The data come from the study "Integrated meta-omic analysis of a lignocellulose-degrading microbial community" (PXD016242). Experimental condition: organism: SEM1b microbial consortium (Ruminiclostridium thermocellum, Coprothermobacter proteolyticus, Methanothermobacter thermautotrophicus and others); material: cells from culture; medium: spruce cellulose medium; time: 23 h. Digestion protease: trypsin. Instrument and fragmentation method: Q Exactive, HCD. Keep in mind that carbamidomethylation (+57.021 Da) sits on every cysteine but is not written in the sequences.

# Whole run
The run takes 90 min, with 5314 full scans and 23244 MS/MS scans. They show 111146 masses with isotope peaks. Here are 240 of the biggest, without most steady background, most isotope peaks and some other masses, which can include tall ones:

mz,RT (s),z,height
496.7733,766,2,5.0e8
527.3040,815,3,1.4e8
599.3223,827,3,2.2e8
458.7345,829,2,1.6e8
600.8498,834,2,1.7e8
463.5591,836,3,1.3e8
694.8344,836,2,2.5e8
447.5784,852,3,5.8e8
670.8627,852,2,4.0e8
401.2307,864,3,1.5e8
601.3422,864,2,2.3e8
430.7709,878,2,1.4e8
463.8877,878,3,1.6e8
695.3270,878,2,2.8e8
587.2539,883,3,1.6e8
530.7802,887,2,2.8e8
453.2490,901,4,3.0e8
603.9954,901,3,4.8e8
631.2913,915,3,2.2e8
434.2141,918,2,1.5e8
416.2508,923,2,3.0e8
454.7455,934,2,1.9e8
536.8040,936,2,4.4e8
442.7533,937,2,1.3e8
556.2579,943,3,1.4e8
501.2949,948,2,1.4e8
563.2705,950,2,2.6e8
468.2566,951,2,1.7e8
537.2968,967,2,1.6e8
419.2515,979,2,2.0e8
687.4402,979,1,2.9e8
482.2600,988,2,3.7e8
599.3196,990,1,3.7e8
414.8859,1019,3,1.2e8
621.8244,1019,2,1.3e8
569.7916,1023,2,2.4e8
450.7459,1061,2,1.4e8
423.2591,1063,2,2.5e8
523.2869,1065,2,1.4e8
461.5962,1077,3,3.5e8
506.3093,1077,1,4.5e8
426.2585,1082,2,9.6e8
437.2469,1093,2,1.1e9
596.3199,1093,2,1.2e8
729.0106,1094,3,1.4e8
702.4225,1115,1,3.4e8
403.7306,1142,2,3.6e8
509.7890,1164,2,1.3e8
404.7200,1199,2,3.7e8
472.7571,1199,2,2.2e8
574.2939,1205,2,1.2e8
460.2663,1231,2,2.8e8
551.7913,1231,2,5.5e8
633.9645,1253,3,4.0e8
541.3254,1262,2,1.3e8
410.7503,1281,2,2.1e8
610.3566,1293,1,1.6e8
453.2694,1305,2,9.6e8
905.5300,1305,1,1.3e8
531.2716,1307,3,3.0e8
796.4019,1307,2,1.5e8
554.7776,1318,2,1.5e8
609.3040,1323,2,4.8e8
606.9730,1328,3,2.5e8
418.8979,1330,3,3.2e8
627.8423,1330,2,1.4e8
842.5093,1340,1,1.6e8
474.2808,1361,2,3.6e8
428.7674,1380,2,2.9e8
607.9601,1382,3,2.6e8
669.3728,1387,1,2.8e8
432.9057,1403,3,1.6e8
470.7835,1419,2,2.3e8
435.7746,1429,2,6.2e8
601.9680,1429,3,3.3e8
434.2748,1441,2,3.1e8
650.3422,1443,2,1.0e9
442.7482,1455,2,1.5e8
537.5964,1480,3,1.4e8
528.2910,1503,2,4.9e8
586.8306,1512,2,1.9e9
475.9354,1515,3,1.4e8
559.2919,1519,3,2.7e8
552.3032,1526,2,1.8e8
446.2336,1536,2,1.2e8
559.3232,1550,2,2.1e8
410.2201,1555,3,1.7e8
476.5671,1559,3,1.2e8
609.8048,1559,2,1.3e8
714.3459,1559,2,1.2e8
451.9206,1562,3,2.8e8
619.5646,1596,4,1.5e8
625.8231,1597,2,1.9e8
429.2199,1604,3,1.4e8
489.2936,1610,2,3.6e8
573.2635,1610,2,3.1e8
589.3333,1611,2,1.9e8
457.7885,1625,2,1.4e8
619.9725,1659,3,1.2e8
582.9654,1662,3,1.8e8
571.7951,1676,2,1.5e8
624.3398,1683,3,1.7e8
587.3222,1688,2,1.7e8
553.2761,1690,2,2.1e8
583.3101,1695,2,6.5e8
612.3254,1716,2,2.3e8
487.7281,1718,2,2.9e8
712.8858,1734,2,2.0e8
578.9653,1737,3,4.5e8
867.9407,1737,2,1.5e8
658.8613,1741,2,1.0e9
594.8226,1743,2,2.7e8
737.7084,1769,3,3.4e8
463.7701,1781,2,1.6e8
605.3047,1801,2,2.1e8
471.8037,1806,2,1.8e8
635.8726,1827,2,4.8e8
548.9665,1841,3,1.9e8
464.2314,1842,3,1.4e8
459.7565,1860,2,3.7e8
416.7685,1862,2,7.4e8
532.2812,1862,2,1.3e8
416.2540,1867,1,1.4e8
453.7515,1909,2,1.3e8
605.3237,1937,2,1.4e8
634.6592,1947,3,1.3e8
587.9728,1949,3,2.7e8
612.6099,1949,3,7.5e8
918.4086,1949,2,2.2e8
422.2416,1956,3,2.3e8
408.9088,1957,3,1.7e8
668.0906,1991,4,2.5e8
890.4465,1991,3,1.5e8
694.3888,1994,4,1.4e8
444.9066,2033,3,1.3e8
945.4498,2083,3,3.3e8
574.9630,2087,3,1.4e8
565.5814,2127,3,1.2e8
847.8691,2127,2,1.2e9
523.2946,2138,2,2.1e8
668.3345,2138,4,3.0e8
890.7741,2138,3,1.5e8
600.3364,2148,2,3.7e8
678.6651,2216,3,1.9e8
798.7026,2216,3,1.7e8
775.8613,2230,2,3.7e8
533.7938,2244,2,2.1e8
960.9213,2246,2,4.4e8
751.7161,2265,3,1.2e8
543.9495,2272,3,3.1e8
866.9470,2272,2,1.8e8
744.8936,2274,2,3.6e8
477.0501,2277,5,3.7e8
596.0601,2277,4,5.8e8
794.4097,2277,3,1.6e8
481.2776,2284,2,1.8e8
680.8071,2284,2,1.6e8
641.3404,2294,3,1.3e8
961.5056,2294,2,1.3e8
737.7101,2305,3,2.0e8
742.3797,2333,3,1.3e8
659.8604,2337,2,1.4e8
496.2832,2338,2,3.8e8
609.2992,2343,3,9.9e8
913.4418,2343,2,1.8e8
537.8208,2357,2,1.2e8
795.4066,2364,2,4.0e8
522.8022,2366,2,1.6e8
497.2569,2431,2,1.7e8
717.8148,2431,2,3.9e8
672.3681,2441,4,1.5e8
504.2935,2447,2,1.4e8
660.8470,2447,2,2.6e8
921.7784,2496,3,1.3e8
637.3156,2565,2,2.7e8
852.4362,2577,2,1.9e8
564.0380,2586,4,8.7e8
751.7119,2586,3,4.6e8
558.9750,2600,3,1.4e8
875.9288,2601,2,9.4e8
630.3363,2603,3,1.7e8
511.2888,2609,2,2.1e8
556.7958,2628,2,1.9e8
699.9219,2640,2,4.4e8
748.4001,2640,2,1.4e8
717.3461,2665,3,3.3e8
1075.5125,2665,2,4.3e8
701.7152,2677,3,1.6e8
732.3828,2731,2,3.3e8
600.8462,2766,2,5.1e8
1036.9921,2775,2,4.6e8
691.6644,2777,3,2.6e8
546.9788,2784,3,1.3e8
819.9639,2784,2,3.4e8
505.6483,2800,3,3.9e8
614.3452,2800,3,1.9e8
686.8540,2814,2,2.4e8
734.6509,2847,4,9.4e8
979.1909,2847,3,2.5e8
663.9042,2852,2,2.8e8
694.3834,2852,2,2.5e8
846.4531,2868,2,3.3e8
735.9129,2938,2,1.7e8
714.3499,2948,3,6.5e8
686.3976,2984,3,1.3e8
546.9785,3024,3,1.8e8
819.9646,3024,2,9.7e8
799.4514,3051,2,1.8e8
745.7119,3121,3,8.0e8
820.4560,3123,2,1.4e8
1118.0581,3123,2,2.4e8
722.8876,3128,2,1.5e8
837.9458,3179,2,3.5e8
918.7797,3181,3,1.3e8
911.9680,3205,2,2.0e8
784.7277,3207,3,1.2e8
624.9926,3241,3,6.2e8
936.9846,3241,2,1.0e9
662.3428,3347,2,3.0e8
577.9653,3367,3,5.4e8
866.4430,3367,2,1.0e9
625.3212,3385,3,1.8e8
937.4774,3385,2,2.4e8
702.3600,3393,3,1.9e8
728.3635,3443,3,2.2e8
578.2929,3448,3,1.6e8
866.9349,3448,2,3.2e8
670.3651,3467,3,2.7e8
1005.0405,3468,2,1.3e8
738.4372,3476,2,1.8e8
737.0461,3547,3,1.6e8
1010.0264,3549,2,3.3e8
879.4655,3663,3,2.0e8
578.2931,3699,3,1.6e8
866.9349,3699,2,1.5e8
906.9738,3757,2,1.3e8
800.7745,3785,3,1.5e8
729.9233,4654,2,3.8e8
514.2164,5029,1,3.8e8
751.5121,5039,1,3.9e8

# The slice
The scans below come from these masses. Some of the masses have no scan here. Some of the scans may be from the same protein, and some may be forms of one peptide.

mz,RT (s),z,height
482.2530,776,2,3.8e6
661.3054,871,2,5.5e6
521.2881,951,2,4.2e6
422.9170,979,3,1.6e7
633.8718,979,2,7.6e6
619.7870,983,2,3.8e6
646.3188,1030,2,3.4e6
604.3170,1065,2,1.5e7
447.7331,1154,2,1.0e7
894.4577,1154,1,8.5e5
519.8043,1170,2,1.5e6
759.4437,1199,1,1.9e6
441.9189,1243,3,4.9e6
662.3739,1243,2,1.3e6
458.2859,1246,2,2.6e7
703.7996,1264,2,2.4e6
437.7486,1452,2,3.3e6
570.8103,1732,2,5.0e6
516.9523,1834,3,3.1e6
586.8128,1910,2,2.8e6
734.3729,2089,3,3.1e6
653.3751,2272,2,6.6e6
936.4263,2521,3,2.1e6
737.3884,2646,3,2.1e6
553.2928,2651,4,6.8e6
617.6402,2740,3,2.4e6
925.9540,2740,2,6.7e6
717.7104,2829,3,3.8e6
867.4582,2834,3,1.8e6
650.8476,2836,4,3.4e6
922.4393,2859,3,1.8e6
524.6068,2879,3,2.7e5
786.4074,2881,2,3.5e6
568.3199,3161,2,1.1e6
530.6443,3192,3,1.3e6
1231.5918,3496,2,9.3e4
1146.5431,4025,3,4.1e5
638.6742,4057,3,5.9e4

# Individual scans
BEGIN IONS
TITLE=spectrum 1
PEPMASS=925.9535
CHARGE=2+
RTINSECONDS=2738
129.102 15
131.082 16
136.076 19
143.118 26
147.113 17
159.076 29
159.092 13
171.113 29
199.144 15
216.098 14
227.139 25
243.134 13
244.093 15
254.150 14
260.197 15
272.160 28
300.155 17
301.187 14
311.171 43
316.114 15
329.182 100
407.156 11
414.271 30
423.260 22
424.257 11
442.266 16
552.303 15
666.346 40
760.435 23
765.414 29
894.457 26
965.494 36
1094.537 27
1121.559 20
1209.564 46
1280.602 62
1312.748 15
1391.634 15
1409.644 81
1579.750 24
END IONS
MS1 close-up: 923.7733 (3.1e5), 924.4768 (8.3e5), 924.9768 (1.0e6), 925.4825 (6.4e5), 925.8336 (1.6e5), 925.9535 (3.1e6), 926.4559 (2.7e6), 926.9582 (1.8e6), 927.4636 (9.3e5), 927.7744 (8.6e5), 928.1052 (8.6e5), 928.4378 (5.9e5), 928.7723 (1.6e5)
Putative peptide: SALGIEADEAEVNEYLK [99%]
Protein: Trigger factor (tig, B5Y8Q5, Coprothermobacter proteolyticus)
Annotated peaks: 129.102 y1-H2O; 131.082 a2; 136.076 Imm-Y; 143.118 LG-CO internal; 147.113 y1; 159.076 b2; 171.113 LG internal; 216.098 NE-CO internal; 243.134 IE internal; 244.093 NE internal; 254.150 b3-H2O; 260.197 y2; 272.160 b3; 300.155 GIE internal; 301.187 a4; 311.171 b4-H2O; 316.114 EAD internal; 329.182 b4; 407.156 NEY internal; 414.271 a5; 423.260 y3; 424.257 b5-H2O; 442.266 b5; 552.303 y4; 666.346 y5; 765.414 y6; 894.457 y7; 965.494 y8; 1094.537 y9; 1209.564 y10; 1280.602 y11; 1391.634 y12-H2O; 1409.644 y12; 1579.750 y14

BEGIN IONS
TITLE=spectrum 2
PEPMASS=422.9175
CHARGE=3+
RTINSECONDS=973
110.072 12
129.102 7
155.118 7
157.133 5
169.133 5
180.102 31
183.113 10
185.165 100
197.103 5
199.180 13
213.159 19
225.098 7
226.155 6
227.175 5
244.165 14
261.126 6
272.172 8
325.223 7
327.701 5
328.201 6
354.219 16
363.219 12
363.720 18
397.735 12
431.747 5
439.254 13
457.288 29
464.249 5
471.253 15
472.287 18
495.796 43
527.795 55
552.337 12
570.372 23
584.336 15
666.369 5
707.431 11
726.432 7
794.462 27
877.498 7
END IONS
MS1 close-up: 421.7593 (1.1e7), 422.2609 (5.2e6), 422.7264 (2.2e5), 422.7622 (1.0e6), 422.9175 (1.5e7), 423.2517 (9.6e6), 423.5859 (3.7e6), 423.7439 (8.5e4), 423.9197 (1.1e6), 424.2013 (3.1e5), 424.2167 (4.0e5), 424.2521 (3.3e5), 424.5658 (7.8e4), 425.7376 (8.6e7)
Putative peptide: VILM(ox)SHLGRPK [99%]
Protein: Phosphoglycerate kinase (pgk, A0A1H3A1R9, Tepidimicrobium xylanilyticum)
Annotated peaks: 110.072 Imm-H; 129.102 y1-H2O; 185.165 a2; 197.103 SH-CO internal; 199.180 IL-CO internal; 213.159 b2; 225.098 SH internal; 226.155 y2-H2O; 227.175 IL internal; 244.165 y2; 261.126 LM(ox) internal; 354.219 y6 2+; 397.735 y7 2+; 439.254 y8-CH4SO 2+; 457.288 y4; 471.253 y8 2+; 495.796 y9-CH4SO 2+; 527.795 y9 2+; 552.337 y10-CH4SO 2+; 570.372 y5; 584.336 y10 2+; 707.431 y6; 794.462 y7; 877.498 y8-CH4SO

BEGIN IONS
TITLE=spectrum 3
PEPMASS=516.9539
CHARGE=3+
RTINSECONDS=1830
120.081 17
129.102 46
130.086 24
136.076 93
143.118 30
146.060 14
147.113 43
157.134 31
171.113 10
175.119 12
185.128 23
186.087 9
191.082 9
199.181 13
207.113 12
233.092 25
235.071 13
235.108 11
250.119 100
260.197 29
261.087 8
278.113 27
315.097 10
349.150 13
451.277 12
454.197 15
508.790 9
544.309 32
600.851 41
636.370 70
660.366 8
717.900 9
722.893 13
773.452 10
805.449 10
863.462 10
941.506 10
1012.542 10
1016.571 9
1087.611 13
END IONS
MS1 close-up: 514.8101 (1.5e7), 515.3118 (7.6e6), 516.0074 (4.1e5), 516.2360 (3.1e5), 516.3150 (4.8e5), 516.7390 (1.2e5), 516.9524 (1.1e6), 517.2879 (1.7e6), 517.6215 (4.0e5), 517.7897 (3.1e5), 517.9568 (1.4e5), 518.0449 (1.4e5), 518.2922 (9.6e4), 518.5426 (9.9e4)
Putative peptide: no confident match

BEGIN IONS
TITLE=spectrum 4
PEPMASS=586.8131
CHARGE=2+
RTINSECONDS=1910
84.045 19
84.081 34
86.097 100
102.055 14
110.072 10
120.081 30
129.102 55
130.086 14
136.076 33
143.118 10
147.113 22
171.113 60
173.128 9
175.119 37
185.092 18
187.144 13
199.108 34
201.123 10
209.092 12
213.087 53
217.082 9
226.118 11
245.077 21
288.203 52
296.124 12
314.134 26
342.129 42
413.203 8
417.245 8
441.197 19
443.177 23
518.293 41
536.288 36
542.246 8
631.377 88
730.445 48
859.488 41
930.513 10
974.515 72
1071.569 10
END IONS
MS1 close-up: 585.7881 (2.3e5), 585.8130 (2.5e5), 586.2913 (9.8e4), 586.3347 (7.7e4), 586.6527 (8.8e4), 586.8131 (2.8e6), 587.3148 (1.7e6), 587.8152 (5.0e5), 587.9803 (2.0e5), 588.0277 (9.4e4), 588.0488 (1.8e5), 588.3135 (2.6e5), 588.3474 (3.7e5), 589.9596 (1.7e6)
Putative peptide: TPDEVLTEIR [99%]
Protein: Trigger factor (tig, B5Y8Q5, Coprothermobacter proteolyticus)
Annotated peaks: 84.045 Imm-E-H2O; 86.097 Imm-L/I; 102.055 Imm-E; 171.113 a2; 175.119 y1; 185.092 PD-CO internal; 199.108 b2; 213.087 PD internal; 217.082 DE-CO internal; 245.077 DE internal; 288.203 y2; 296.124 b3-H2O; 314.134 b3; 342.129 PDE internal; 417.245 y3; 441.197 PDEV internal; 443.177 b4; 518.293 y4; 536.288 y9 2+; 542.246 b5; 631.377 y5; 730.445 y6; 859.488 y7; 974.515 y8; 1071.569 y9

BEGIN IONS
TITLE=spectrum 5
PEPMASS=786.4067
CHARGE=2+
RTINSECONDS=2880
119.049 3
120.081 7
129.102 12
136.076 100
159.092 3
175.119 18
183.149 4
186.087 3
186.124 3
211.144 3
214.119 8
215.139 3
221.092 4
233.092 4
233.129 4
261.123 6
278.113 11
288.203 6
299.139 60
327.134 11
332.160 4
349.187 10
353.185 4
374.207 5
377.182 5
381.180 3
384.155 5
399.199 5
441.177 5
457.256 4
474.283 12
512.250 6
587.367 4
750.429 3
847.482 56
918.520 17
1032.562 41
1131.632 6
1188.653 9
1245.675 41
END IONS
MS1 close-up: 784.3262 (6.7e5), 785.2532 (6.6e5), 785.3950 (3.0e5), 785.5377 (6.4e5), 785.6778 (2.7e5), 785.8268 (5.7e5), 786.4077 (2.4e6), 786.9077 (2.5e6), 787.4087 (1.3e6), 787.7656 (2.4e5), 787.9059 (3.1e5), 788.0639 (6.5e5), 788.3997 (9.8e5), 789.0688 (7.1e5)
Putative peptide: YYGGVNAPYIWIR [99%]
Protein: LL-diaminopimelate aminotransferase (dapL, O26158, Methanothermobacter thermautotrophicus)
Annotated peaks: 136.076 Imm-Y; 159.092 Imm-W; 175.119 y1; 186.087 NA internal; 186.124 VN-CO internal; 214.119 VN internal; 221.092 YG internal; 233.129 PY-CO internal; 261.123 PY internal; 278.113 YGG internal; 288.203 y2; 299.139 a2; 327.134 b2; 332.160 APY internal; 374.207 PYI internal; 377.182 YGGV internal; 384.155 b3; 441.177 b4; 457.256 y3-NH3; 474.283 y3; 587.367 y4; 750.429 y5; 847.482 y6; 918.520 y7; 1032.562 y8; 1131.632 y9; 1188.653 y10; 1245.675 y11

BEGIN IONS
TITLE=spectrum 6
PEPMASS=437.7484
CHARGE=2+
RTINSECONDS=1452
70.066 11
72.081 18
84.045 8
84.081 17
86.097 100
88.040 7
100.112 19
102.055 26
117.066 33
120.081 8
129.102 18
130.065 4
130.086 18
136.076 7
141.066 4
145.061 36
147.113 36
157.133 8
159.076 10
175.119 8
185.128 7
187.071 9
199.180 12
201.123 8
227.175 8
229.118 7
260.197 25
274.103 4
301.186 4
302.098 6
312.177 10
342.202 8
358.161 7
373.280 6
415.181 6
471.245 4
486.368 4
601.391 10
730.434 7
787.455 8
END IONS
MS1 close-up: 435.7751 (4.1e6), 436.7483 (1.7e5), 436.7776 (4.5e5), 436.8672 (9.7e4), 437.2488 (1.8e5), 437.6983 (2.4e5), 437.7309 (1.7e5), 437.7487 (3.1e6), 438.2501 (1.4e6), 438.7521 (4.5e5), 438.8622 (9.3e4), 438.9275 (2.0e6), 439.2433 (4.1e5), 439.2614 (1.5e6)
Putative peptide: SGEDLIIK [99%]
Protein: GTPase Obg (obg, A3DBS5, Acetivibrio thermocellus)
Annotated peaks: 84.045 Imm-E-H2O; 84.081 Imm-K-NH3; 86.097 Imm-L/I; 88.040 Imm-D; 102.055 Imm-E; 117.066 a2; 129.102 y1-H2O; 130.086 y1-NH3; 145.061 b2; 147.113 y1; 159.076 GE-CO internal; 187.071 GE internal; 199.180 LI-CO internal; 201.123 DL-CO internal; 227.175 LI internal; 229.118 DL internal; 260.197 y2; 274.103 b3; 302.098 GED internal; 342.202 DLI internal; 358.161 EDL internal; 373.280 y3; 415.181 GEDL internal; 471.245 EDLI internal; 486.368 y4; 601.391 y5; 730.434 y6; 787.455 y7

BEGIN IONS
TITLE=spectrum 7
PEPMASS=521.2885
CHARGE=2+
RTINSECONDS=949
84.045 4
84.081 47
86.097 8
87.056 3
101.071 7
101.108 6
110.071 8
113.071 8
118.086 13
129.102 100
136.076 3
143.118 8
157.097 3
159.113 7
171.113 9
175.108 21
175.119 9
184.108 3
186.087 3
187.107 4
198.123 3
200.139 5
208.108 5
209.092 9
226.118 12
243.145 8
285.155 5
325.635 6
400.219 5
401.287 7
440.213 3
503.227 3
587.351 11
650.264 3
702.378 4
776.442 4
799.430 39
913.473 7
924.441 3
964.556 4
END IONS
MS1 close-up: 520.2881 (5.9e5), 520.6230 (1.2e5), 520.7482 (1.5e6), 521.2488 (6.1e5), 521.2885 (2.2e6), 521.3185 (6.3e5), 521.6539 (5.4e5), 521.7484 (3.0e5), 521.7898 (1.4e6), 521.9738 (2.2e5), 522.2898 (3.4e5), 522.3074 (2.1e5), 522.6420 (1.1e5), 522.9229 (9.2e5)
Putative peptide: KNPDADIIR [99%]
Protein: LL-diaminopimelate aminotransferase (dapL, O26158, Methanothermobacter thermautotrophicus)
Annotated peaks: 84.081 Imm-K-NH3; 86.097 Imm-L/I; 87.056 Imm-N; 101.108 a1; 175.119 y1; 226.118 b2-NH3; 243.145 b2; 400.219 y7 2+; 401.287 y3; 587.351 y5; 702.378 y6; 799.430 y7; 913.473 y8

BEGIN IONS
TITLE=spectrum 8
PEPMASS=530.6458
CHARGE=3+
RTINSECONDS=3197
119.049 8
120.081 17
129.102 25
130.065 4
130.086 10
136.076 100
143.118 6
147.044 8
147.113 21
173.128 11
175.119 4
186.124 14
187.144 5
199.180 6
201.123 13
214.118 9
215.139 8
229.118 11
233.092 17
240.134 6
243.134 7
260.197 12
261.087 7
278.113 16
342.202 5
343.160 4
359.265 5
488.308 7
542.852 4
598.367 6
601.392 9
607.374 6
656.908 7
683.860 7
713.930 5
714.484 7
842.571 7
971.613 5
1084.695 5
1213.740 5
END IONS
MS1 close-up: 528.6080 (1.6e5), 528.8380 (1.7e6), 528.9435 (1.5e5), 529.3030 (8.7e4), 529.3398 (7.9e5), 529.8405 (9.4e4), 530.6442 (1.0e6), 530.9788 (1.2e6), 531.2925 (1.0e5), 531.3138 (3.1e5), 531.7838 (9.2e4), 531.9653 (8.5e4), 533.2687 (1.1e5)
Putative peptide: YNVELEKLIEVLK [99%]
Protein: Trigger factor (tig, B5Y8Q5, Coprothermobacter proteolyticus)
Annotated peaks: 129.102 y1-H2O; 130.086 y1-NH3; 136.076 Imm-Y; 147.113 y1; 186.124 NV-CO internal; 201.123 VE-CO internal; 214.118 NV internal; 215.139 EL-CO internal; 229.118 VE internal; 243.134 EL internal; 260.197 y2; 261.087 b2-NH3; 278.113 b2; 342.202 VEL internal; 343.160 NVE internal; 359.265 y3; 488.308 y4; 542.852 y9 2+; 598.367 y10-H2O 2+; 601.392 y5; 607.374 y10 2+; 656.908 y11 2+; 713.930 y12 2+; 842.571 y7; 971.613 y8; 1084.695 y9; 1213.740 y10

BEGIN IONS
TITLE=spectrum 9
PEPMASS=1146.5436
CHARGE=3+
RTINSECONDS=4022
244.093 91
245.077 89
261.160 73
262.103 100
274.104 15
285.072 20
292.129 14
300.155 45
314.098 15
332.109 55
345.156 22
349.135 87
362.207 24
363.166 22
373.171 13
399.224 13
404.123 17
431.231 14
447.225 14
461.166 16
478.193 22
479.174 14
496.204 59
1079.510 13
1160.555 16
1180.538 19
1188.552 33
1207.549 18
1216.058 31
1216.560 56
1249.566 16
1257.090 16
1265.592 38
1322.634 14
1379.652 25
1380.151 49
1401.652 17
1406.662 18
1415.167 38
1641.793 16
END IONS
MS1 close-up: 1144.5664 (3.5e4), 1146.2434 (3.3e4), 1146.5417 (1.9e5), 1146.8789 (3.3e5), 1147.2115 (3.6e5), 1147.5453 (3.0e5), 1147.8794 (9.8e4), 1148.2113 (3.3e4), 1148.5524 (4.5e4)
Putative peptide: unknown

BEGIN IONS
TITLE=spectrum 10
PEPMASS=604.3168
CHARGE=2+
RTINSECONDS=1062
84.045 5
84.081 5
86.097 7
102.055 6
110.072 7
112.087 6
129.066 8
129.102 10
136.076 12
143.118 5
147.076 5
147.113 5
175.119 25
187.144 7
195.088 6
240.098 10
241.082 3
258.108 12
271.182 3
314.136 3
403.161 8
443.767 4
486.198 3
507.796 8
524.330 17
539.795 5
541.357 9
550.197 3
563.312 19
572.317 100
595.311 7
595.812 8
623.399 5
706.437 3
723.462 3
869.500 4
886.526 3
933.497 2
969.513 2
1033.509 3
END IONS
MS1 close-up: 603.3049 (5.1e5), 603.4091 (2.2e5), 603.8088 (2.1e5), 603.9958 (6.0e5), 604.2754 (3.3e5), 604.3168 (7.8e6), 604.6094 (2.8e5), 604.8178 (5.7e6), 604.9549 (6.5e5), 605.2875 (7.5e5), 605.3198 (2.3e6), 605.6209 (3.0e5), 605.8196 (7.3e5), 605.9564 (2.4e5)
Putative peptide: unknown

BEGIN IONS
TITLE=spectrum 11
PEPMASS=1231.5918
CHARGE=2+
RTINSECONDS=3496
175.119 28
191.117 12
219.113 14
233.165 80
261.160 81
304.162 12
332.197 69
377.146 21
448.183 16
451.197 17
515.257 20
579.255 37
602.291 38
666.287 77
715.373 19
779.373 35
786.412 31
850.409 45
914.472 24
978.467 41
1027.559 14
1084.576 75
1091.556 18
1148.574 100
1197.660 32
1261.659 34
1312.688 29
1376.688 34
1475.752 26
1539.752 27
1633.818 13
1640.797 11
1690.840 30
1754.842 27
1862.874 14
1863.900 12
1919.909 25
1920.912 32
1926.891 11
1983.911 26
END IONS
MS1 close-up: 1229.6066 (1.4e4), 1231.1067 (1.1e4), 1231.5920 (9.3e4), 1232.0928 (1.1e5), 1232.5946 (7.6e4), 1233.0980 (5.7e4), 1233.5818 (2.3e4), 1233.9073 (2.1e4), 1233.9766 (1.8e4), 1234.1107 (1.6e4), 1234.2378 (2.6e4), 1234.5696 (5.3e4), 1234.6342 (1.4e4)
Putative peptide: FIAFGGDGGTYDIGLQALSGAM(ox)ER [99%]
Protein: Thiamine pyrophosphate TPP-binding domain-containing protein (Cthe_2393, A3DI16, Acetivibrio thermocellus)
Annotated peaks: 175.119 y1; 191.117 AF-CO internal; 219.113 AF internal; 233.165 a2; 261.160 b2; 304.162 y2; 332.197 b3; 377.146 FGGD internal; 451.197 y3; 515.257 y5-CH4SO; 579.255 y5; 602.291 y6-CH4SO; 666.287 y6; 715.373 y7-CH4SO; 779.373 y7; 786.412 y8-CH4SO; 850.409 y8; 914.472 y9-CH4SO; 978.467 y9; 1027.559 y10-CH4SO; 1084.576 y11-CH4SO; 1091.556 y10; 1148.574 y11; 1197.660 y12-CH4SO; 1261.659 y12; 1312.688 y13-CH4SO; 1376.688 y13; 1475.752 y14-CH4SO; 1539.752 y14; 1633.818 y16-CH4SO; 1640.797 y15; 1690.840 y17-CH4SO; 1754.842 y17; 1919.909 y20-CH4SO; 1920.912 y20-CH4SO iso1; 1926.891 y19; 1983.911 y20

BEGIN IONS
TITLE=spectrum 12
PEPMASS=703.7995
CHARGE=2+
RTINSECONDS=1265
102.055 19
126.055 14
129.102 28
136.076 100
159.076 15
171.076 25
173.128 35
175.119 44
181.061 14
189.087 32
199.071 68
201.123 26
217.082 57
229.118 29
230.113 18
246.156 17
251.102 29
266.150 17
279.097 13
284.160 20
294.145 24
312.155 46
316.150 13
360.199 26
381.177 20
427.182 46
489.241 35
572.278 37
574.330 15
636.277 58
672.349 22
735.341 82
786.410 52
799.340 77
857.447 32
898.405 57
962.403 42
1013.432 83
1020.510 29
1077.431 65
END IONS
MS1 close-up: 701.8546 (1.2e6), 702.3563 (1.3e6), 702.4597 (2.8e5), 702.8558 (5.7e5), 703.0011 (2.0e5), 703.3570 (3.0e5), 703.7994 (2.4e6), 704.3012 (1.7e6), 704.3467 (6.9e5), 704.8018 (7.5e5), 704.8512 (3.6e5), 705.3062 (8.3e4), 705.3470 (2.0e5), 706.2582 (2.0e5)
Putative peptide: ESIDYYM(ox)ENAR [99%]
Protein: LL-diaminopimelate aminotransferase (dapL, O26158, Methanothermobacter thermautotrophicus)
Annotated peaks: 102.055 a1; 136.076 Imm-Y; 173.128 SI-CO internal; 175.119 y1; 189.087 a2; 199.071 b2-H2O; 201.123 SI internal; 217.082 b2; 229.118 ID internal; 246.156 y2; 251.102 DY-CO internal; 279.097 DY internal; 312.155 b3-H2O; 316.150 SID internal; 360.199 y3; 427.182 b4-H2O; 489.241 y4; 572.278 y5-CH4SO; 636.277 y5; 735.341 y6-CH4SO; 799.340 y6; 898.405 y7-CH4SO; 962.403 y7; 1013.432 y8-CH4SO; 1077.431 y8

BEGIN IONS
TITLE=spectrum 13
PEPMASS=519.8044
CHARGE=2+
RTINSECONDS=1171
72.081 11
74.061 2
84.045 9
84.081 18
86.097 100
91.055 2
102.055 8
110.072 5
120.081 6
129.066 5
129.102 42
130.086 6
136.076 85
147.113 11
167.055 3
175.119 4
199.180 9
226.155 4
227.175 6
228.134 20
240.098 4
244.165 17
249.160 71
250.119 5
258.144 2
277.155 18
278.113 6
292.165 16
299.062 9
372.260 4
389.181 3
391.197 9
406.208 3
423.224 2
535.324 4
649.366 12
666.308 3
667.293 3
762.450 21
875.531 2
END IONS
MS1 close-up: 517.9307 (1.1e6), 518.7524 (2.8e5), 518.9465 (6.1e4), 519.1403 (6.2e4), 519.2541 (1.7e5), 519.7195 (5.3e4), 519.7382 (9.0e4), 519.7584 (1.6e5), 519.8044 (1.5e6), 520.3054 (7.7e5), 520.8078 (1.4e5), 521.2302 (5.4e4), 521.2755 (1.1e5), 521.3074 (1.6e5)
Putative peptide: YIINYKPK [99%]
Protein: Thiamine pyrophosphate TPP-binding domain-containing protein (Cthe_2393, A3DI16, Acetivibrio thermocellus)
Annotated peaks: 84.081 Imm-K-NH3; 86.097 Imm-L/I; 129.102 y1-H2O; 130.086 y1-NH3; 136.076 Imm-Y; 147.113 y1; 199.180 II-CO internal; 226.155 y2-H2O; 227.175 II internal; 228.134 IN internal; 244.165 y2; 249.160 a2; 250.119 NY-CO internal; 277.155 b2; 278.113 NY internal; 292.165 YK internal; 372.260 y3; 391.197 INY internal; 406.208 NYK internal; 535.324 y4; 649.366 y5; 762.450 y6; 875.531 y7

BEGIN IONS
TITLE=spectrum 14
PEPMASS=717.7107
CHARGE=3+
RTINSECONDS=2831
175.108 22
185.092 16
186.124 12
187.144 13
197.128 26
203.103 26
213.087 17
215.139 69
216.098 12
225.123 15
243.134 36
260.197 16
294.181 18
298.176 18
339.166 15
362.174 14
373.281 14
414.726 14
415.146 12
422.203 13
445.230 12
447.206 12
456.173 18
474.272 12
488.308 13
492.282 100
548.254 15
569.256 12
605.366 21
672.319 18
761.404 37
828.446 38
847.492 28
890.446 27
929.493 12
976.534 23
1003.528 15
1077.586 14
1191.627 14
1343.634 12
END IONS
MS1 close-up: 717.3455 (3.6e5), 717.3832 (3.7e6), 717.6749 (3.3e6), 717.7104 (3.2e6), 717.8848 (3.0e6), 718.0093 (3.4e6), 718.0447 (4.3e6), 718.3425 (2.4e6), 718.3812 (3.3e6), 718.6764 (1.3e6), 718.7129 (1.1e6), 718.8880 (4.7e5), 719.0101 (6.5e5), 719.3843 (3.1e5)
Putative peptide: TTIEIGKEEFLEGTDDLLK [90%]
Protein: Trigger factor (tig, B5Y8Q5, Coprothermobacter proteolyticus)
Annotated peaks: 175.108 a2; 185.092 b2-H2O; 187.144 y3 2+; 203.103 b2; 260.197 y2; 298.176 b3-H2O; 373.281 y3; 445.230 b4; 488.308 y4; 761.404 y7; 890.446 y8; 1003.528 y9

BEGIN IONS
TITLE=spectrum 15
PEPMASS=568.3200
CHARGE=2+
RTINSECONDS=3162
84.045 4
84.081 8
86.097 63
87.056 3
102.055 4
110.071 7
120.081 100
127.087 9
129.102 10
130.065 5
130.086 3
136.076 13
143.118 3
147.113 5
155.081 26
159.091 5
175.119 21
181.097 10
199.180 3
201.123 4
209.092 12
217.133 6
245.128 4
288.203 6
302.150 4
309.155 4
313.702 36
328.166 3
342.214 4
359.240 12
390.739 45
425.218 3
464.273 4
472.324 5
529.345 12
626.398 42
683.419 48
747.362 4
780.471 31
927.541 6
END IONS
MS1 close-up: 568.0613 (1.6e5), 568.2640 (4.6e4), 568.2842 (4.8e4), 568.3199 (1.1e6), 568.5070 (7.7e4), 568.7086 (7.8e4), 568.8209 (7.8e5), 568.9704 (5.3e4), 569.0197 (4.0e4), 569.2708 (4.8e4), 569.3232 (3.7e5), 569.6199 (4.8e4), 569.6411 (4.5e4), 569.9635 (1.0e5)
Putative peptide: (pyro)-QPFPGPGLAIR [99%]
Protein: GMP synthase [glutamine-hydrolyzing] (guaA, L7VPR3, Thermoclostridium stercorarium)
Annotated peaks: 84.045 a1; 86.097 Imm-L/I; 120.081 Imm-F; 127.087 PG-CO internal; 155.081 PG internal; 175.119 y1; 181.097 a2; 209.092 b2; 217.133 PF-CO internal; 245.128 PF internal; 288.203 y2; 302.150 FPG internal; 309.155 PGPG internal; 313.702 y6 2+; 328.166 a3; 342.214 y7 2+; 359.240 y3; 390.739 y8 2+; 464.273 y9 2+; 472.324 y4; 529.345 y5; 626.398 y6; 683.419 y7; 780.471 y8; 927.541 y9

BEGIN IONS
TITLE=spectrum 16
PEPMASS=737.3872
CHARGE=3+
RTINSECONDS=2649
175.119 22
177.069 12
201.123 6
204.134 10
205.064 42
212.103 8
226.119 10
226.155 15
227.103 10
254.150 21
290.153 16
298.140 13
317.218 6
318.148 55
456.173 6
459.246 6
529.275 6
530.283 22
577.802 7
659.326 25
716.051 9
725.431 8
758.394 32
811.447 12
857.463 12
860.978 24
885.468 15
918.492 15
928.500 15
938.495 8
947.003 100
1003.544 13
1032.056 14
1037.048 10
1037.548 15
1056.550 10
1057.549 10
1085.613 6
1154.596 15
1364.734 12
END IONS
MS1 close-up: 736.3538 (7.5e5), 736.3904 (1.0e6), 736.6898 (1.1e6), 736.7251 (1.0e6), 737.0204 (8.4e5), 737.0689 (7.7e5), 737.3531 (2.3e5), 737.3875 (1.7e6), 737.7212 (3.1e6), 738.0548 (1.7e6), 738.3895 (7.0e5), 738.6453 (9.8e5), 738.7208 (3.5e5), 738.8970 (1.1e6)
Putative peptide: M(ox)GIGDVTRPLPEAVVEAFHR [99%]
Protein: LL-diaminopimelate aminotransferase (dapL, O26158, Methanothermobacter thermautotrophicus)
Annotated peaks: 175.119 y1; 177.069 a2; 201.123 VT internal; 205.064 b2; 227.103 PE internal; 254.150 b3-CH4SO; 290.153 a3; 298.140 PEA internal; 318.148 b3; 459.246 y3; 529.275 y9 2+; 530.283 y4; 577.802 y10 2+; 659.326 y5; 716.051 p-CH4SO 3+; 758.394 y6; 811.447 y14 2+; 857.463 y7; 860.978 y15 2+; 918.492 y16 2+; 928.500 y8; 938.495 y17-NH3 2+; 947.003 y17 2+; 1003.544 y18 2+; 1032.056 y19 2+; 1056.550 b10; 1057.549 y9; 1154.596 y10; 1364.734 y12

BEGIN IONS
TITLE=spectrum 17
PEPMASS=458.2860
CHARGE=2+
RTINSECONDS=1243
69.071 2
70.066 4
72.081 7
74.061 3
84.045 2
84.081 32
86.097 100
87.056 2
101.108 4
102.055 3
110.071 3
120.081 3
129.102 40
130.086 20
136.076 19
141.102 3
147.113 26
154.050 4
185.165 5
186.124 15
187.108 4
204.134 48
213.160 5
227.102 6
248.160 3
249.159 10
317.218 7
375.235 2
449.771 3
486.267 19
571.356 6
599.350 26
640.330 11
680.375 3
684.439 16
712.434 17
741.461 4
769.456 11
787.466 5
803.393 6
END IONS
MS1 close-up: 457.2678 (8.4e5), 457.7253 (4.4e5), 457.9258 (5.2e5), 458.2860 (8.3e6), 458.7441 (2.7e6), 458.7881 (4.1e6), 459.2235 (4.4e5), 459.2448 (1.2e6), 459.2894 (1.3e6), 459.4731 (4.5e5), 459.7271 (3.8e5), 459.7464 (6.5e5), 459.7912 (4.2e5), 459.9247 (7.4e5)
Putative peptide: RLSELLGK [95%]
Protein: Phosphoglycerate kinase (pgk, A0A1H3A1R9, Tepidimicrobium xylanilyticum)
Annotated peaks: 84.045 Imm-E-H2O; 84.081 Imm-K-NH3; 86.097 Imm-L/I; 101.108 Imm-K; 102.055 Imm-E; 129.102 y1-H2O; 130.086 y1-NH3; 147.113 y1; 186.124 y2-H2O; 187.108 y2-NH3; 204.134 y2; 317.218 y3; 449.771 p-NH3 2+; 486.267 b4; 571.356 a5; 599.350 b5; 684.439 a6; 712.434 b6; 741.461 a7; 769.456 b7

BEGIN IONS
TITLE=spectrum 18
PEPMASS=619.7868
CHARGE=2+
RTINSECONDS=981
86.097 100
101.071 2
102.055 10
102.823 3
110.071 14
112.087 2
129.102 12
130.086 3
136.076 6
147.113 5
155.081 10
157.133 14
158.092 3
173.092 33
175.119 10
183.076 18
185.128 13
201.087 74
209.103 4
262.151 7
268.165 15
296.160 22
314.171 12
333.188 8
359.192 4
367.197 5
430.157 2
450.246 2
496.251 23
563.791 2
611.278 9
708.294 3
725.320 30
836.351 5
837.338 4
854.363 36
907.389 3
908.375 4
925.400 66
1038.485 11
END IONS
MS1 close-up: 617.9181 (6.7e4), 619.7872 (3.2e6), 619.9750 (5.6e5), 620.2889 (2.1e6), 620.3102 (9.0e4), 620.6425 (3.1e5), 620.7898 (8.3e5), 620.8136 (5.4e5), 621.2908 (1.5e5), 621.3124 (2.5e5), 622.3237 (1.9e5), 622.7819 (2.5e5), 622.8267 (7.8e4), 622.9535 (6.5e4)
Putative peptide: EAIAENDYASR [99%]
Protein: LL-diaminopimelate aminotransferase (dapL, O26158, Methanothermobacter thermautotrophicus)
Annotated peaks: 86.097 Imm-L/I; 102.055 a1; 112.087 Imm-R-NH3; 136.076 Imm-Y; 157.133 AI-CO internal; 158.092 y1-NH3; 173.092 a2; 175.119 y1; 183.076 b2-H2O; 185.128 AI internal; 201.087 b2; 262.151 y2; 296.160 b3-H2O; 314.171 b3; 333.188 y3; 367.197 b4-H2O; 430.157 AEND internal; 496.251 y4; 611.278 y5; 708.294 y6-NH3; 725.320 y6; 836.351 y7-H2O; 837.338 y7-NH3; 854.363 y7; 907.389 y8-H2O; 908.375 y8-NH3; 925.400 y8; 1038.485 y9

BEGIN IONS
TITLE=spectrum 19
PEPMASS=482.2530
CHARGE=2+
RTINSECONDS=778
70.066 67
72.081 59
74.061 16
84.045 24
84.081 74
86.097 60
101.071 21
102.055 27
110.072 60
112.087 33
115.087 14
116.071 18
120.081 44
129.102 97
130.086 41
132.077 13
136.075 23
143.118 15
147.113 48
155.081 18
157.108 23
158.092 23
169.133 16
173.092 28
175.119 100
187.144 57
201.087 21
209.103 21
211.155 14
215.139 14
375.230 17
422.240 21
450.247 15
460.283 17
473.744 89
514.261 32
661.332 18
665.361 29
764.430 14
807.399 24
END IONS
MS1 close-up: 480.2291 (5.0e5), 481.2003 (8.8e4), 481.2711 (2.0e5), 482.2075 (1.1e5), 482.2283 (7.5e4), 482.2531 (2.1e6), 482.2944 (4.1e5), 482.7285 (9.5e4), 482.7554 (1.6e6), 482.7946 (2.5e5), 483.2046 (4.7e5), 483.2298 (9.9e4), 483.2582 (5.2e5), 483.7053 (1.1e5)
Putative peptide: RVEEFQR [98%]
Protein: LL-diaminopimelate aminotransferase (dapL, O26158, Methanothermobacter thermautotrophicus)
Annotated peaks: 72.081 Imm-V; 84.045 Imm-E-H2O; 101.071 Imm-Q; 102.055 Imm-E; 112.087 Imm-R-NH3; 120.081 Imm-F; 157.108 y1-H2O; 158.092 y1-NH3; 175.119 y1; 450.247 y3; 473.744 p-NH3 2+; 514.261 b4; 661.332 b5; 807.399 y6

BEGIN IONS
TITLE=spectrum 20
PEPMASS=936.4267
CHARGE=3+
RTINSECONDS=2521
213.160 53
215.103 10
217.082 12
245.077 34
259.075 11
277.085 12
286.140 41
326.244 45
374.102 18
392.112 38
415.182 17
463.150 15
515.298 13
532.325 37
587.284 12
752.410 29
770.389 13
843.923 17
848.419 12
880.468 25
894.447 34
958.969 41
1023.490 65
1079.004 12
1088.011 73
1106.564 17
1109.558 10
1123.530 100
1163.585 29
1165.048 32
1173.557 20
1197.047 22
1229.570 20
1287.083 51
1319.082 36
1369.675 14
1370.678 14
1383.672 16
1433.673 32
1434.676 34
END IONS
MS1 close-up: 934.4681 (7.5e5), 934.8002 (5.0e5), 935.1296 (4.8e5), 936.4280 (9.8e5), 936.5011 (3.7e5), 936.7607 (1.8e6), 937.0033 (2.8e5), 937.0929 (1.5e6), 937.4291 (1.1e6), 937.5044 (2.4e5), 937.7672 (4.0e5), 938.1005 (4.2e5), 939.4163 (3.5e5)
Putative peptide: AVDEM(ox)AEEETFRGYGPEQGYPFLR [99%]
Protein: LL-diaminopimelate aminotransferase (dapL, O26158, Methanothermobacter thermautotrophicus)
Annotated peaks: 215.103 VD internal; 217.082 DE-CO internal; 245.077 DE internal; 259.075 EM(ox)-H2O internal; 277.085 EM(ox) internal; 286.140 b3; 374.102 DEM(ox)-H2O internal; 392.112 DEM(ox) internal; 415.182 b4; 463.150 DEM(ox)A internal; 515.298 y4-NH3; 532.325 y4; 752.410 y6; 770.389 y13 2+; 843.923 y14 2+; 880.468 y7; 894.447 y15 2+; 958.969 y16 2+; 1023.490 y17 2+; 1079.004 y18-H2O 2+; 1088.011 y18 2+; 1106.564 y9; 1123.530 y19 2+; 1163.585 y10; 1165.048 y20-CH4SO 2+; 1197.047 y20 2+; 1287.083 y22-CH4SO 2+; 1319.082 y22 2+; 1383.672 y12

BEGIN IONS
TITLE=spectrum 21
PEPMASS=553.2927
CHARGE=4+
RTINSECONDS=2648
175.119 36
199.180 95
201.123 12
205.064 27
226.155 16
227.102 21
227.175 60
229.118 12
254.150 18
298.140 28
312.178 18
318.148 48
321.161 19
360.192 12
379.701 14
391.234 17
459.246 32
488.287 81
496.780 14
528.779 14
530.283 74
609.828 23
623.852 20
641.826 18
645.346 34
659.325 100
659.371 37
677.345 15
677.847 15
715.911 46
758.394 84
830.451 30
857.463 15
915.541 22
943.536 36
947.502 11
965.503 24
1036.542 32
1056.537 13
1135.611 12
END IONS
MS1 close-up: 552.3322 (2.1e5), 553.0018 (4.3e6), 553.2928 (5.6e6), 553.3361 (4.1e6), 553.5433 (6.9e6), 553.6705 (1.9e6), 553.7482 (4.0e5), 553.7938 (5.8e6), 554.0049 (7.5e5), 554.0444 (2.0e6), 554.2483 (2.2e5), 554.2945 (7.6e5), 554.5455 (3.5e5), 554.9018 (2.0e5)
Same neutral mass as scan 16, in a different charge state and at about the same time. The peaks in common include scan 16's b2, b3, y1, y3, y4, y5, y6 and y7.
Putative peptide: M(ox)GIGDVTRPLPEAVVEAFHR [99%]
Protein: LL-diaminopimelate aminotransferase (dapL, O26158, Methanothermobacter thermautotrophicus)
Annotated peaks: 175.119 y1; 201.123 VT internal; 205.064 b2; 227.102 PE internal; 229.118 VE internal; 254.150 b3-CH4SO; 298.140 PEA internal; 312.178 y2; 318.148 b3; 321.161 y5-H2O 2+; 379.701 y6 2+; 459.246 y3; 528.779 b10 2+; 530.283 y4; 641.826 b12 2+; 659.325 y5; 677.345 b13 2+; 677.847 b13 2+ iso1; 758.394 y6; 857.463 y7

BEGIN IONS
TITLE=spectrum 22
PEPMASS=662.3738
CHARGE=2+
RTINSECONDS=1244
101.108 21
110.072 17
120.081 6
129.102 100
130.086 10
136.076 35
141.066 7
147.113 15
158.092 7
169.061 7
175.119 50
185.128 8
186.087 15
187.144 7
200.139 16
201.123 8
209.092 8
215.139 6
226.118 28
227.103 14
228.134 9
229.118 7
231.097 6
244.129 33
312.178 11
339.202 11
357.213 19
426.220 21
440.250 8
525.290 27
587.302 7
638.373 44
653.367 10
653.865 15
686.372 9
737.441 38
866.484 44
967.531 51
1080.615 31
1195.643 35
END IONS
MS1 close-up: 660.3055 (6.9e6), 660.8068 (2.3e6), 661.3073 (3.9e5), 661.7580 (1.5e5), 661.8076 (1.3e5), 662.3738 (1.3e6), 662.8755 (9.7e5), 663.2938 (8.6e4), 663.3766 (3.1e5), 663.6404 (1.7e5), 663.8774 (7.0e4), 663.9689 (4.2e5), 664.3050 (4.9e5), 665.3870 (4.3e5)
Putative peptide: KDLTEVLVNHR [99%]
Protein: Thiamine pyrophosphate TPP-binding domain-containing protein (Cthe_2393, A3DI16, Acetivibrio thermocellus)
Annotated peaks: 101.108 a1; 110.072 Imm-H; 158.092 y1-NH3; 175.119 y1; 187.144 LT-CO internal; 201.123 DL-CO internal; 215.139 LT internal; 226.118 b2-H2O; 227.103 b2-NH3; 229.118 DL internal; 231.097 TE internal; 244.129 b2; 312.178 y2; 339.202 b3-H2O; 357.213 b3; 426.220 y3; 440.250 b4-H2O; 525.290 y4; 587.302 b5; 638.373 y5; 653.367 p-H2O 2+; 653.865 p-NH3 2+; 686.372 b6; 737.441 y6; 866.484 y7; 967.531 y8; 1080.615 y9; 1195.643 y10

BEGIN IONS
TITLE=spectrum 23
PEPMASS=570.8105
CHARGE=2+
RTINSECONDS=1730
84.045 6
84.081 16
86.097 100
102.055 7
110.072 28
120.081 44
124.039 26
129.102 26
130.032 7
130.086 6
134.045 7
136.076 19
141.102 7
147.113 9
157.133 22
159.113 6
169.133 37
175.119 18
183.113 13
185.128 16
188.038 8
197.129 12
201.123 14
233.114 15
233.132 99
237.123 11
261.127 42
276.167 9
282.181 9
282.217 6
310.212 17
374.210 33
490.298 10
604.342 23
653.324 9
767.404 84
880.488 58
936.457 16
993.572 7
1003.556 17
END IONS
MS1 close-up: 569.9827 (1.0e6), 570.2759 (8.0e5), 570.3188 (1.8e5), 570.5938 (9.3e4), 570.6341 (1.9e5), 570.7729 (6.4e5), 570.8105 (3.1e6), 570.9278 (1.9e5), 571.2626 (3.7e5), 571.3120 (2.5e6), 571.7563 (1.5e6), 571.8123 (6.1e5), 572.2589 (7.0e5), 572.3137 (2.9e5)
Putative peptide: M(ox)LIYNTLTR [99%]
Protein: Cysteine--tRNA ligase (cysS, F4LRF8, Tepidanaerobacter acetatoxydans)
Annotated peaks: 86.097 Imm-L/I; 136.076 Imm-Y; 175.119 y1; 197.129 b2-CH4SO; 233.132 a2; 261.127 b2; 276.167 y2; 310.212 b3-CH4SO; 374.210 b3; 490.298 y4; 604.342 y5; 767.404 y6; 880.488 y7; 993.572 y8

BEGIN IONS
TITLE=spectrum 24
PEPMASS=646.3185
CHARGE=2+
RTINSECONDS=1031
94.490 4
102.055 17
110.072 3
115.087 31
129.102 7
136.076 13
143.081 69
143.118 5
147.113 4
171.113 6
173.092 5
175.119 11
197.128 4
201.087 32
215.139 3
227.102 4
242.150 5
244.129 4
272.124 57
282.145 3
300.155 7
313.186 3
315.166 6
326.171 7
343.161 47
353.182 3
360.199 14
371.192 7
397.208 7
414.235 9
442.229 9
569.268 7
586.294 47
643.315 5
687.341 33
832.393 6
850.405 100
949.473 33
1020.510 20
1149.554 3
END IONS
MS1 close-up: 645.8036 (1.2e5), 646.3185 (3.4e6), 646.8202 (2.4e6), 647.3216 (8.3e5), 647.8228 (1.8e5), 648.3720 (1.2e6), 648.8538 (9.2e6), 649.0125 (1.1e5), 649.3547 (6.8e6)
Putative peptide: AAEAVYTPEGQR [99%]
Protein: LL-diaminopimelate aminotransferase (dapL, O26158, Methanothermobacter thermautotrophicus)
Annotated peaks: 102.055 Imm-E; 115.087 a2; 136.076 Imm-Y; 143.081 b2; 143.118 AV-CO internal; 171.113 AV internal; 173.092 AE-CO internal; 175.119 y1; 201.087 AE internal; 227.102 PE internal; 244.129 a3; 272.124 b3; 282.145 EAV-H2O internal; 300.155 EAV internal; 315.166 a4; 343.161 b4; 360.199 y3; 371.192 AEAV internal; 414.235 a5; 442.229 b5; 569.268 y5-NH3; 586.294 y5; 687.341 y6; 832.393 y7-H2O; 850.405 y7; 949.473 y8; 1020.510 y9; 1149.554 y10

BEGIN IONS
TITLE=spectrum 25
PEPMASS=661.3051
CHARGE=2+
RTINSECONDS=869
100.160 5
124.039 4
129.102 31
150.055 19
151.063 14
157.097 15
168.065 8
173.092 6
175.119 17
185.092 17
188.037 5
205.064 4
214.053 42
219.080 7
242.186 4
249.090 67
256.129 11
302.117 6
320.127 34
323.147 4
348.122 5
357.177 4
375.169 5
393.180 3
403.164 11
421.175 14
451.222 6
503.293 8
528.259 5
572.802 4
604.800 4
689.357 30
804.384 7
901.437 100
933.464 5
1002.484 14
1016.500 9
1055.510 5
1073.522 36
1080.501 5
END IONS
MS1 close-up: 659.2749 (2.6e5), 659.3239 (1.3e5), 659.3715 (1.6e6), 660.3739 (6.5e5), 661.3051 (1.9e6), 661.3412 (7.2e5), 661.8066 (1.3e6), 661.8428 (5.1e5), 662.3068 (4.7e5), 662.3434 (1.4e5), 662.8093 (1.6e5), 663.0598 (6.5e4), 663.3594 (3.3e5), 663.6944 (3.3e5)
Putative peptide: TM(ox)ATPDGESQIR [99%]
Protein: Trigger factor (tig, B5Y8Q5, Coprothermobacter proteolyticus)
Annotated peaks: 173.092 AT internal; 175.119 y1; 185.092 b2-CH4SO; 219.080 M(ox)A internal; 249.090 b2; 256.129 b3-CH4SO; 302.117 b3-H2O; 320.127 b3; 357.177 b4-CH4SO; 393.180 a4; 403.164 b4-H2O; 421.175 b4; 451.222 y8 2+; 503.293 y4; 528.259 y10-H2O 2+; 689.357 y6; 804.384 y7; 901.437 y8; 1002.484 y9; 1055.510 y10-H2O; 1073.522 y10

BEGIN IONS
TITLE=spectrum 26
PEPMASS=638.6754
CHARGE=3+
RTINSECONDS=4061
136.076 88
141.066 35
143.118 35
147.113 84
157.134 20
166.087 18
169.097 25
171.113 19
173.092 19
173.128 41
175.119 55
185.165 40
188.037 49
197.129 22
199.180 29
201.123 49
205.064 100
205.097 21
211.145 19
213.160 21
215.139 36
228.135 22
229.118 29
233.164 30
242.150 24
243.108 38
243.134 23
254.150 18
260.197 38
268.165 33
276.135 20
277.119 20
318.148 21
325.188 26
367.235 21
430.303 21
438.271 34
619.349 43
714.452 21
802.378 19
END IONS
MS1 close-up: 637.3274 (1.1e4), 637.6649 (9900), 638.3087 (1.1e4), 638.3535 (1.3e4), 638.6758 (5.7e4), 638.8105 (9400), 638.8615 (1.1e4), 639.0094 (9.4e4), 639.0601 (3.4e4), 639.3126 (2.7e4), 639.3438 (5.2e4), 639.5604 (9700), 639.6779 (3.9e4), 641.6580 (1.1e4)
Putative peptide: no reliable match

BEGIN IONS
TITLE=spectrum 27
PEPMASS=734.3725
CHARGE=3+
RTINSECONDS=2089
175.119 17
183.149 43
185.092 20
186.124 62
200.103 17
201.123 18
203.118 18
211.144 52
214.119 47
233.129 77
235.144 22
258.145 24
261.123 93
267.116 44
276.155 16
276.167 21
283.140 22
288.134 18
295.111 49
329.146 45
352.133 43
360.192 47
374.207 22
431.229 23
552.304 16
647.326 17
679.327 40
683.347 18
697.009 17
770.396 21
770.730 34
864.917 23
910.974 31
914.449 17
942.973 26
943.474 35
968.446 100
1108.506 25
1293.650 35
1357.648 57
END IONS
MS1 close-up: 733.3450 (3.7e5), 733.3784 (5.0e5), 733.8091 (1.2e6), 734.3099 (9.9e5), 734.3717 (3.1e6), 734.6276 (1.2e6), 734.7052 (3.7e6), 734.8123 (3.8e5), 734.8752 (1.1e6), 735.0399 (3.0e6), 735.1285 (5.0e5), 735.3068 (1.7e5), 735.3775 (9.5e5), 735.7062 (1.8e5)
Putative peptide: IPYVAQTAPFGNM(ox)KDLYEK [90%]
Protein: Thiamine pyrophosphate TPP-binding domain-containing protein (Cthe_2393, A3DI16, Acetivibrio thermocellus)
Annotated peaks: 183.149 a2; 211.144 b2; 258.145 y2-H2O; 276.155 y2; 360.192 PYV internal; 374.207 b3; 431.229 PYVA internal; 552.304 y4; 647.326 y11-CH4SO 2+; 679.327 y11 2+; 864.917 y15 2+; 914.449 y16 2+; 1293.650 y11-CH4SO; 1357.648 y11

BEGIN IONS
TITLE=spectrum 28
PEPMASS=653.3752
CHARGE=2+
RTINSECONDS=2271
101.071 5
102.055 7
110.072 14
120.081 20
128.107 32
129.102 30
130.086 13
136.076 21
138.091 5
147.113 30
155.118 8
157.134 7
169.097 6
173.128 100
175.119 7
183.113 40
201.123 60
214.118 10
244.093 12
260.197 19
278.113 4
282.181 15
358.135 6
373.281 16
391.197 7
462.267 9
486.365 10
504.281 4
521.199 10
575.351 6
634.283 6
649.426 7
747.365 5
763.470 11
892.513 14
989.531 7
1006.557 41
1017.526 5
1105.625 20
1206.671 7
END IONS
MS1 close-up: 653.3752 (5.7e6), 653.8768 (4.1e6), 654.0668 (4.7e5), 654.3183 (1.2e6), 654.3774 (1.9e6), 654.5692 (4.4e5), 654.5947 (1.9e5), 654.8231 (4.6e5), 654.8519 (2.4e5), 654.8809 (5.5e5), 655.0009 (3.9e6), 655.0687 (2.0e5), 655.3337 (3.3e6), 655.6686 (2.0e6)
Putative peptide: VTVNENYLLLK [99%]
Protein: LL-diaminopimelate aminotransferase (dapL, O26158, Methanothermobacter thermautotrophicus)
Annotated peaks: 102.055 Imm-E; 129.102 y1-H2O; 130.086 y1-NH3; 136.076 Imm-Y; 147.113 y1; 173.128 a2; 183.113 b2-H2O; 201.123 b2; 214.118 VN internal; 244.093 NE internal; 260.197 y2; 278.113 NY internal; 282.181 b3-H2O; 358.135 NEN internal; 373.281 y3; 391.197 NYL internal; 486.365 y4; 504.281 NYLL internal; 521.199 NENY internal; 649.426 y5; 763.470 y6; 892.513 y7; 989.531 y8-NH3; 1006.557 y8; 1105.625 y9; 1206.671 y10

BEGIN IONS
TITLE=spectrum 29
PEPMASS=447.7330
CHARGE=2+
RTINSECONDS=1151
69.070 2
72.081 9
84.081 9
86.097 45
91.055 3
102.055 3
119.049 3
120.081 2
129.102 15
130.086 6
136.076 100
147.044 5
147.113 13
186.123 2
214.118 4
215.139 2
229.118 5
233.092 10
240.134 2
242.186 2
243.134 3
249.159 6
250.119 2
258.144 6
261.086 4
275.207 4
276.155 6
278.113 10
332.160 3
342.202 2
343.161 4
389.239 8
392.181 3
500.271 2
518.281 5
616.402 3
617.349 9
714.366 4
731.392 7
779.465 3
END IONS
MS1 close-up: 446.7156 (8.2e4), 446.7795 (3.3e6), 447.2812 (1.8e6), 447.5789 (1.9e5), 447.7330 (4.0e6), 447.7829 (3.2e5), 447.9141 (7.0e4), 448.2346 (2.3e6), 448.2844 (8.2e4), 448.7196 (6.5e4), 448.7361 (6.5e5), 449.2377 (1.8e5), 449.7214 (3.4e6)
Compared with scan 8, this peptide measures about 695.46 Da lighter. The peaks in common include that scan's b2 and y1. Moved by the same mass: scan 8's y8 to 276.155 (y2 here), y9 to 389.239 (y3 here), y10 to 518.281 (y4 here).
Putative peptide: YNVELEK [99%]
Protein: Trigger factor (tig, B5Y8Q5, Coprothermobacter proteolyticus)
Annotated peaks: 72.081 Imm-V; 84.081 Imm-K-NH3; 86.097 Imm-L/I; 102.055 Imm-E; 129.102 y1-H2O; 130.086 y1-NH3; 136.076 Imm-Y; 147.113 y1; 186.123 NV-CO internal; 214.118 NV internal; 215.139 EL-CO internal; 229.118 VE internal; 243.134 EL internal; 250.119 a2; 258.144 y2-H2O; 261.086 b2-NH3; 276.155 y2; 278.113 b2; 342.202 VEL internal; 343.161 NVE internal; 389.239 y3; 500.271 y4-H2O; 518.281 y4; 617.349 y5; 714.366 y6-NH3; 731.392 y6

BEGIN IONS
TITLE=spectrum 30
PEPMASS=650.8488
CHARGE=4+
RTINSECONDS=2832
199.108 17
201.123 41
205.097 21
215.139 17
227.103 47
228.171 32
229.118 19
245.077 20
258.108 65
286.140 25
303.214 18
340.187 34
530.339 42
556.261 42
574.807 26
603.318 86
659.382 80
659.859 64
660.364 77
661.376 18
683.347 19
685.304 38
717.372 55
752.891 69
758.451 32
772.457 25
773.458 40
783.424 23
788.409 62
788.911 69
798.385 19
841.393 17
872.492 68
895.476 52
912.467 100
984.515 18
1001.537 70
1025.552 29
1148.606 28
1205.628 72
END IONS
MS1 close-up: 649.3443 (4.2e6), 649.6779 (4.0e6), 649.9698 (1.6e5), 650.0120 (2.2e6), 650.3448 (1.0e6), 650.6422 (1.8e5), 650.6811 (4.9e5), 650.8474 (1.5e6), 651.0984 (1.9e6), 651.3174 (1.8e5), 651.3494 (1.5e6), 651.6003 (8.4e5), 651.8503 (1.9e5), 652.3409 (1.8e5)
Putative peptide: VKPELTDELAADLGFENVENLRK [99%]
Protein: Trigger factor (tig, B5Y8Q5, Coprothermobacter proteolyticus)
Annotated peaks: 199.108 PE-CO internal; 201.123 DL-CO internal; 205.097 GF internal; 215.139 LT internal; 227.103 PE internal; 228.171 b2; 229.118 DL internal; 245.077 DE internal; 258.108 AAD internal; 286.140 DLG internal; 303.214 y2; 340.187 PEL internal; 530.339 y4; 556.261 PELTD internal; 574.807 y9 2+; 603.318 y10 2+; 659.382 y5; 659.859 y11 2+; 660.364 y11 2+ iso1; 685.304 PELTDE internal; 717.372 y12 2+; 752.891 y13 2+; 758.451 y6; 783.424 b7; 788.409 y14 2+; 788.911 y14 2+ iso1; 872.492 y7; 912.467 b8; 984.515 y8-NH3; 1001.537 y8; 1025.552 b9; 1148.606 y9; 1205.628 y10

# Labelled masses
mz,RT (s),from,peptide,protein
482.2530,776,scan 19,RVEEFQR,dapL
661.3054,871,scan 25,TM(ox)ATPDGESQIR,tig
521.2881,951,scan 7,KNPDADIIR,dapL
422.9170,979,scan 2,VILM(ox)SHLGRPK,pgk
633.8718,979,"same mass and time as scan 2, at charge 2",VILM(ox)SHLGRPK,pgk
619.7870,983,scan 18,EAIAENDYASR,dapL
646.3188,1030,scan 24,AAEAVYTPEGQR,dapL
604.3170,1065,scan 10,unknown,-
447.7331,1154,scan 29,YNVELEK,tig
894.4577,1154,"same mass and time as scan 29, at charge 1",YNVELEK,tig
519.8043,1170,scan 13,YIINYKPK,Thiamine pyrophosphate TPP-binding domain-containing protein (A3DI16)
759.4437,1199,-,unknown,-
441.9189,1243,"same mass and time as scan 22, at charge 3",KDLTEVLVNHR,Thiamine pyrophosphate TPP-binding domain-containing protein (A3DI16)
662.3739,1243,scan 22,KDLTEVLVNHR,Thiamine pyrophosphate TPP-binding domain-containing protein (A3DI16)
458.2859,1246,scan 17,RLSELLGK,pgk
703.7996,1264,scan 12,ESIDYYM(ox)ENAR,dapL
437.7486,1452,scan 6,SGEDLIIK,obg
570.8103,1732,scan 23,M(ox)LIYNTLTR,cysS
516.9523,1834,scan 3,unknown,-
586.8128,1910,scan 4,TPDEVLTEIR,tig
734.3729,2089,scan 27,IPYVAQTAPFGNM(ox)KDLYEK,Thiamine pyrophosphate TPP-binding domain-containing protein (A3DI16)
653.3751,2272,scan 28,VTVNENYLLLK,dapL
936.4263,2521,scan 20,AVDEM(ox)AEEETFRGYGPEQGYPFLR,dapL
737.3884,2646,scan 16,M(ox)GIGDVTRPLPEAVVEAFHR,dapL
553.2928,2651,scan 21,M(ox)GIGDVTRPLPEAVVEAFHR,dapL
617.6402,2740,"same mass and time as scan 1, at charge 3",SALGIEADEAEVNEYLK,tig
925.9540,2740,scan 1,SALGIEADEAEVNEYLK,tig
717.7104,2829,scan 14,TTIEIGKEEFLEGTDDLLK,tig
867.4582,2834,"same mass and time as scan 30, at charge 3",VKPELTDELAADLGFENVENLRK,tig
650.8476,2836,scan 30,VKPELTDELAADLGFENVENLRK,tig
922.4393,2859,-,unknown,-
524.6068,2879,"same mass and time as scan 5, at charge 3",YYGGVNAPYIWIR,dapL
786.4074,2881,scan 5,YYGGVNAPYIWIR,dapL
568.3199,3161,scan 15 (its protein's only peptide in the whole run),(pyro)-QPFPGPGLAIR,guaA (rests on one peptide)
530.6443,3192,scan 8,YNVELEKLIEVLK,tig
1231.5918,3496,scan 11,FIAFGGDGGTYDIGLQALSGAM(ox)ER,Thiamine pyrophosphate TPP-binding domain-containing protein (A3DI16)
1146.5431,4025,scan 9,unknown,-
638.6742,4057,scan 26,unknown,-

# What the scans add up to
- Scans 1, 4, 8, 14, 25, 29 and 30: 7 peptides of Trigger factor (tig, B5Y8Q5, Coprothermobacter proteolyticus). These scans cover residues 182-200, 209-220, 230-252, 323-332, 350-366 and 378-390 of its 399 residues.
- Scans 2 and 17: 2 peptides of Phosphoglycerate kinase (pgk, A0A1H3A1R9, Tepidimicrobium xylanilyticum). These scans cover residues 56-66 and 81-88 of its 397 residues.
- Scans 5, 7, 12, 16, 18, 19, 20, 21, 24 and 28: 9 peptides of LL-diaminopimelate aminotransferase (dapL, O26158, Methanothermobacter thermautotrophicus). These scans cover residues 2-12, 23-93, 301-312, 316-326 and 339-351 of its 410 residues.
- Scans 11, 13, 22 and 27: 4 peptides of Thiamine pyrophosphate TPP-binding domain-containing protein (Cthe_2393, A3DI16, Acetivibrio thermocellus). These scans cover residues 103-126, 174-203 and 256-263 of its 311 residues.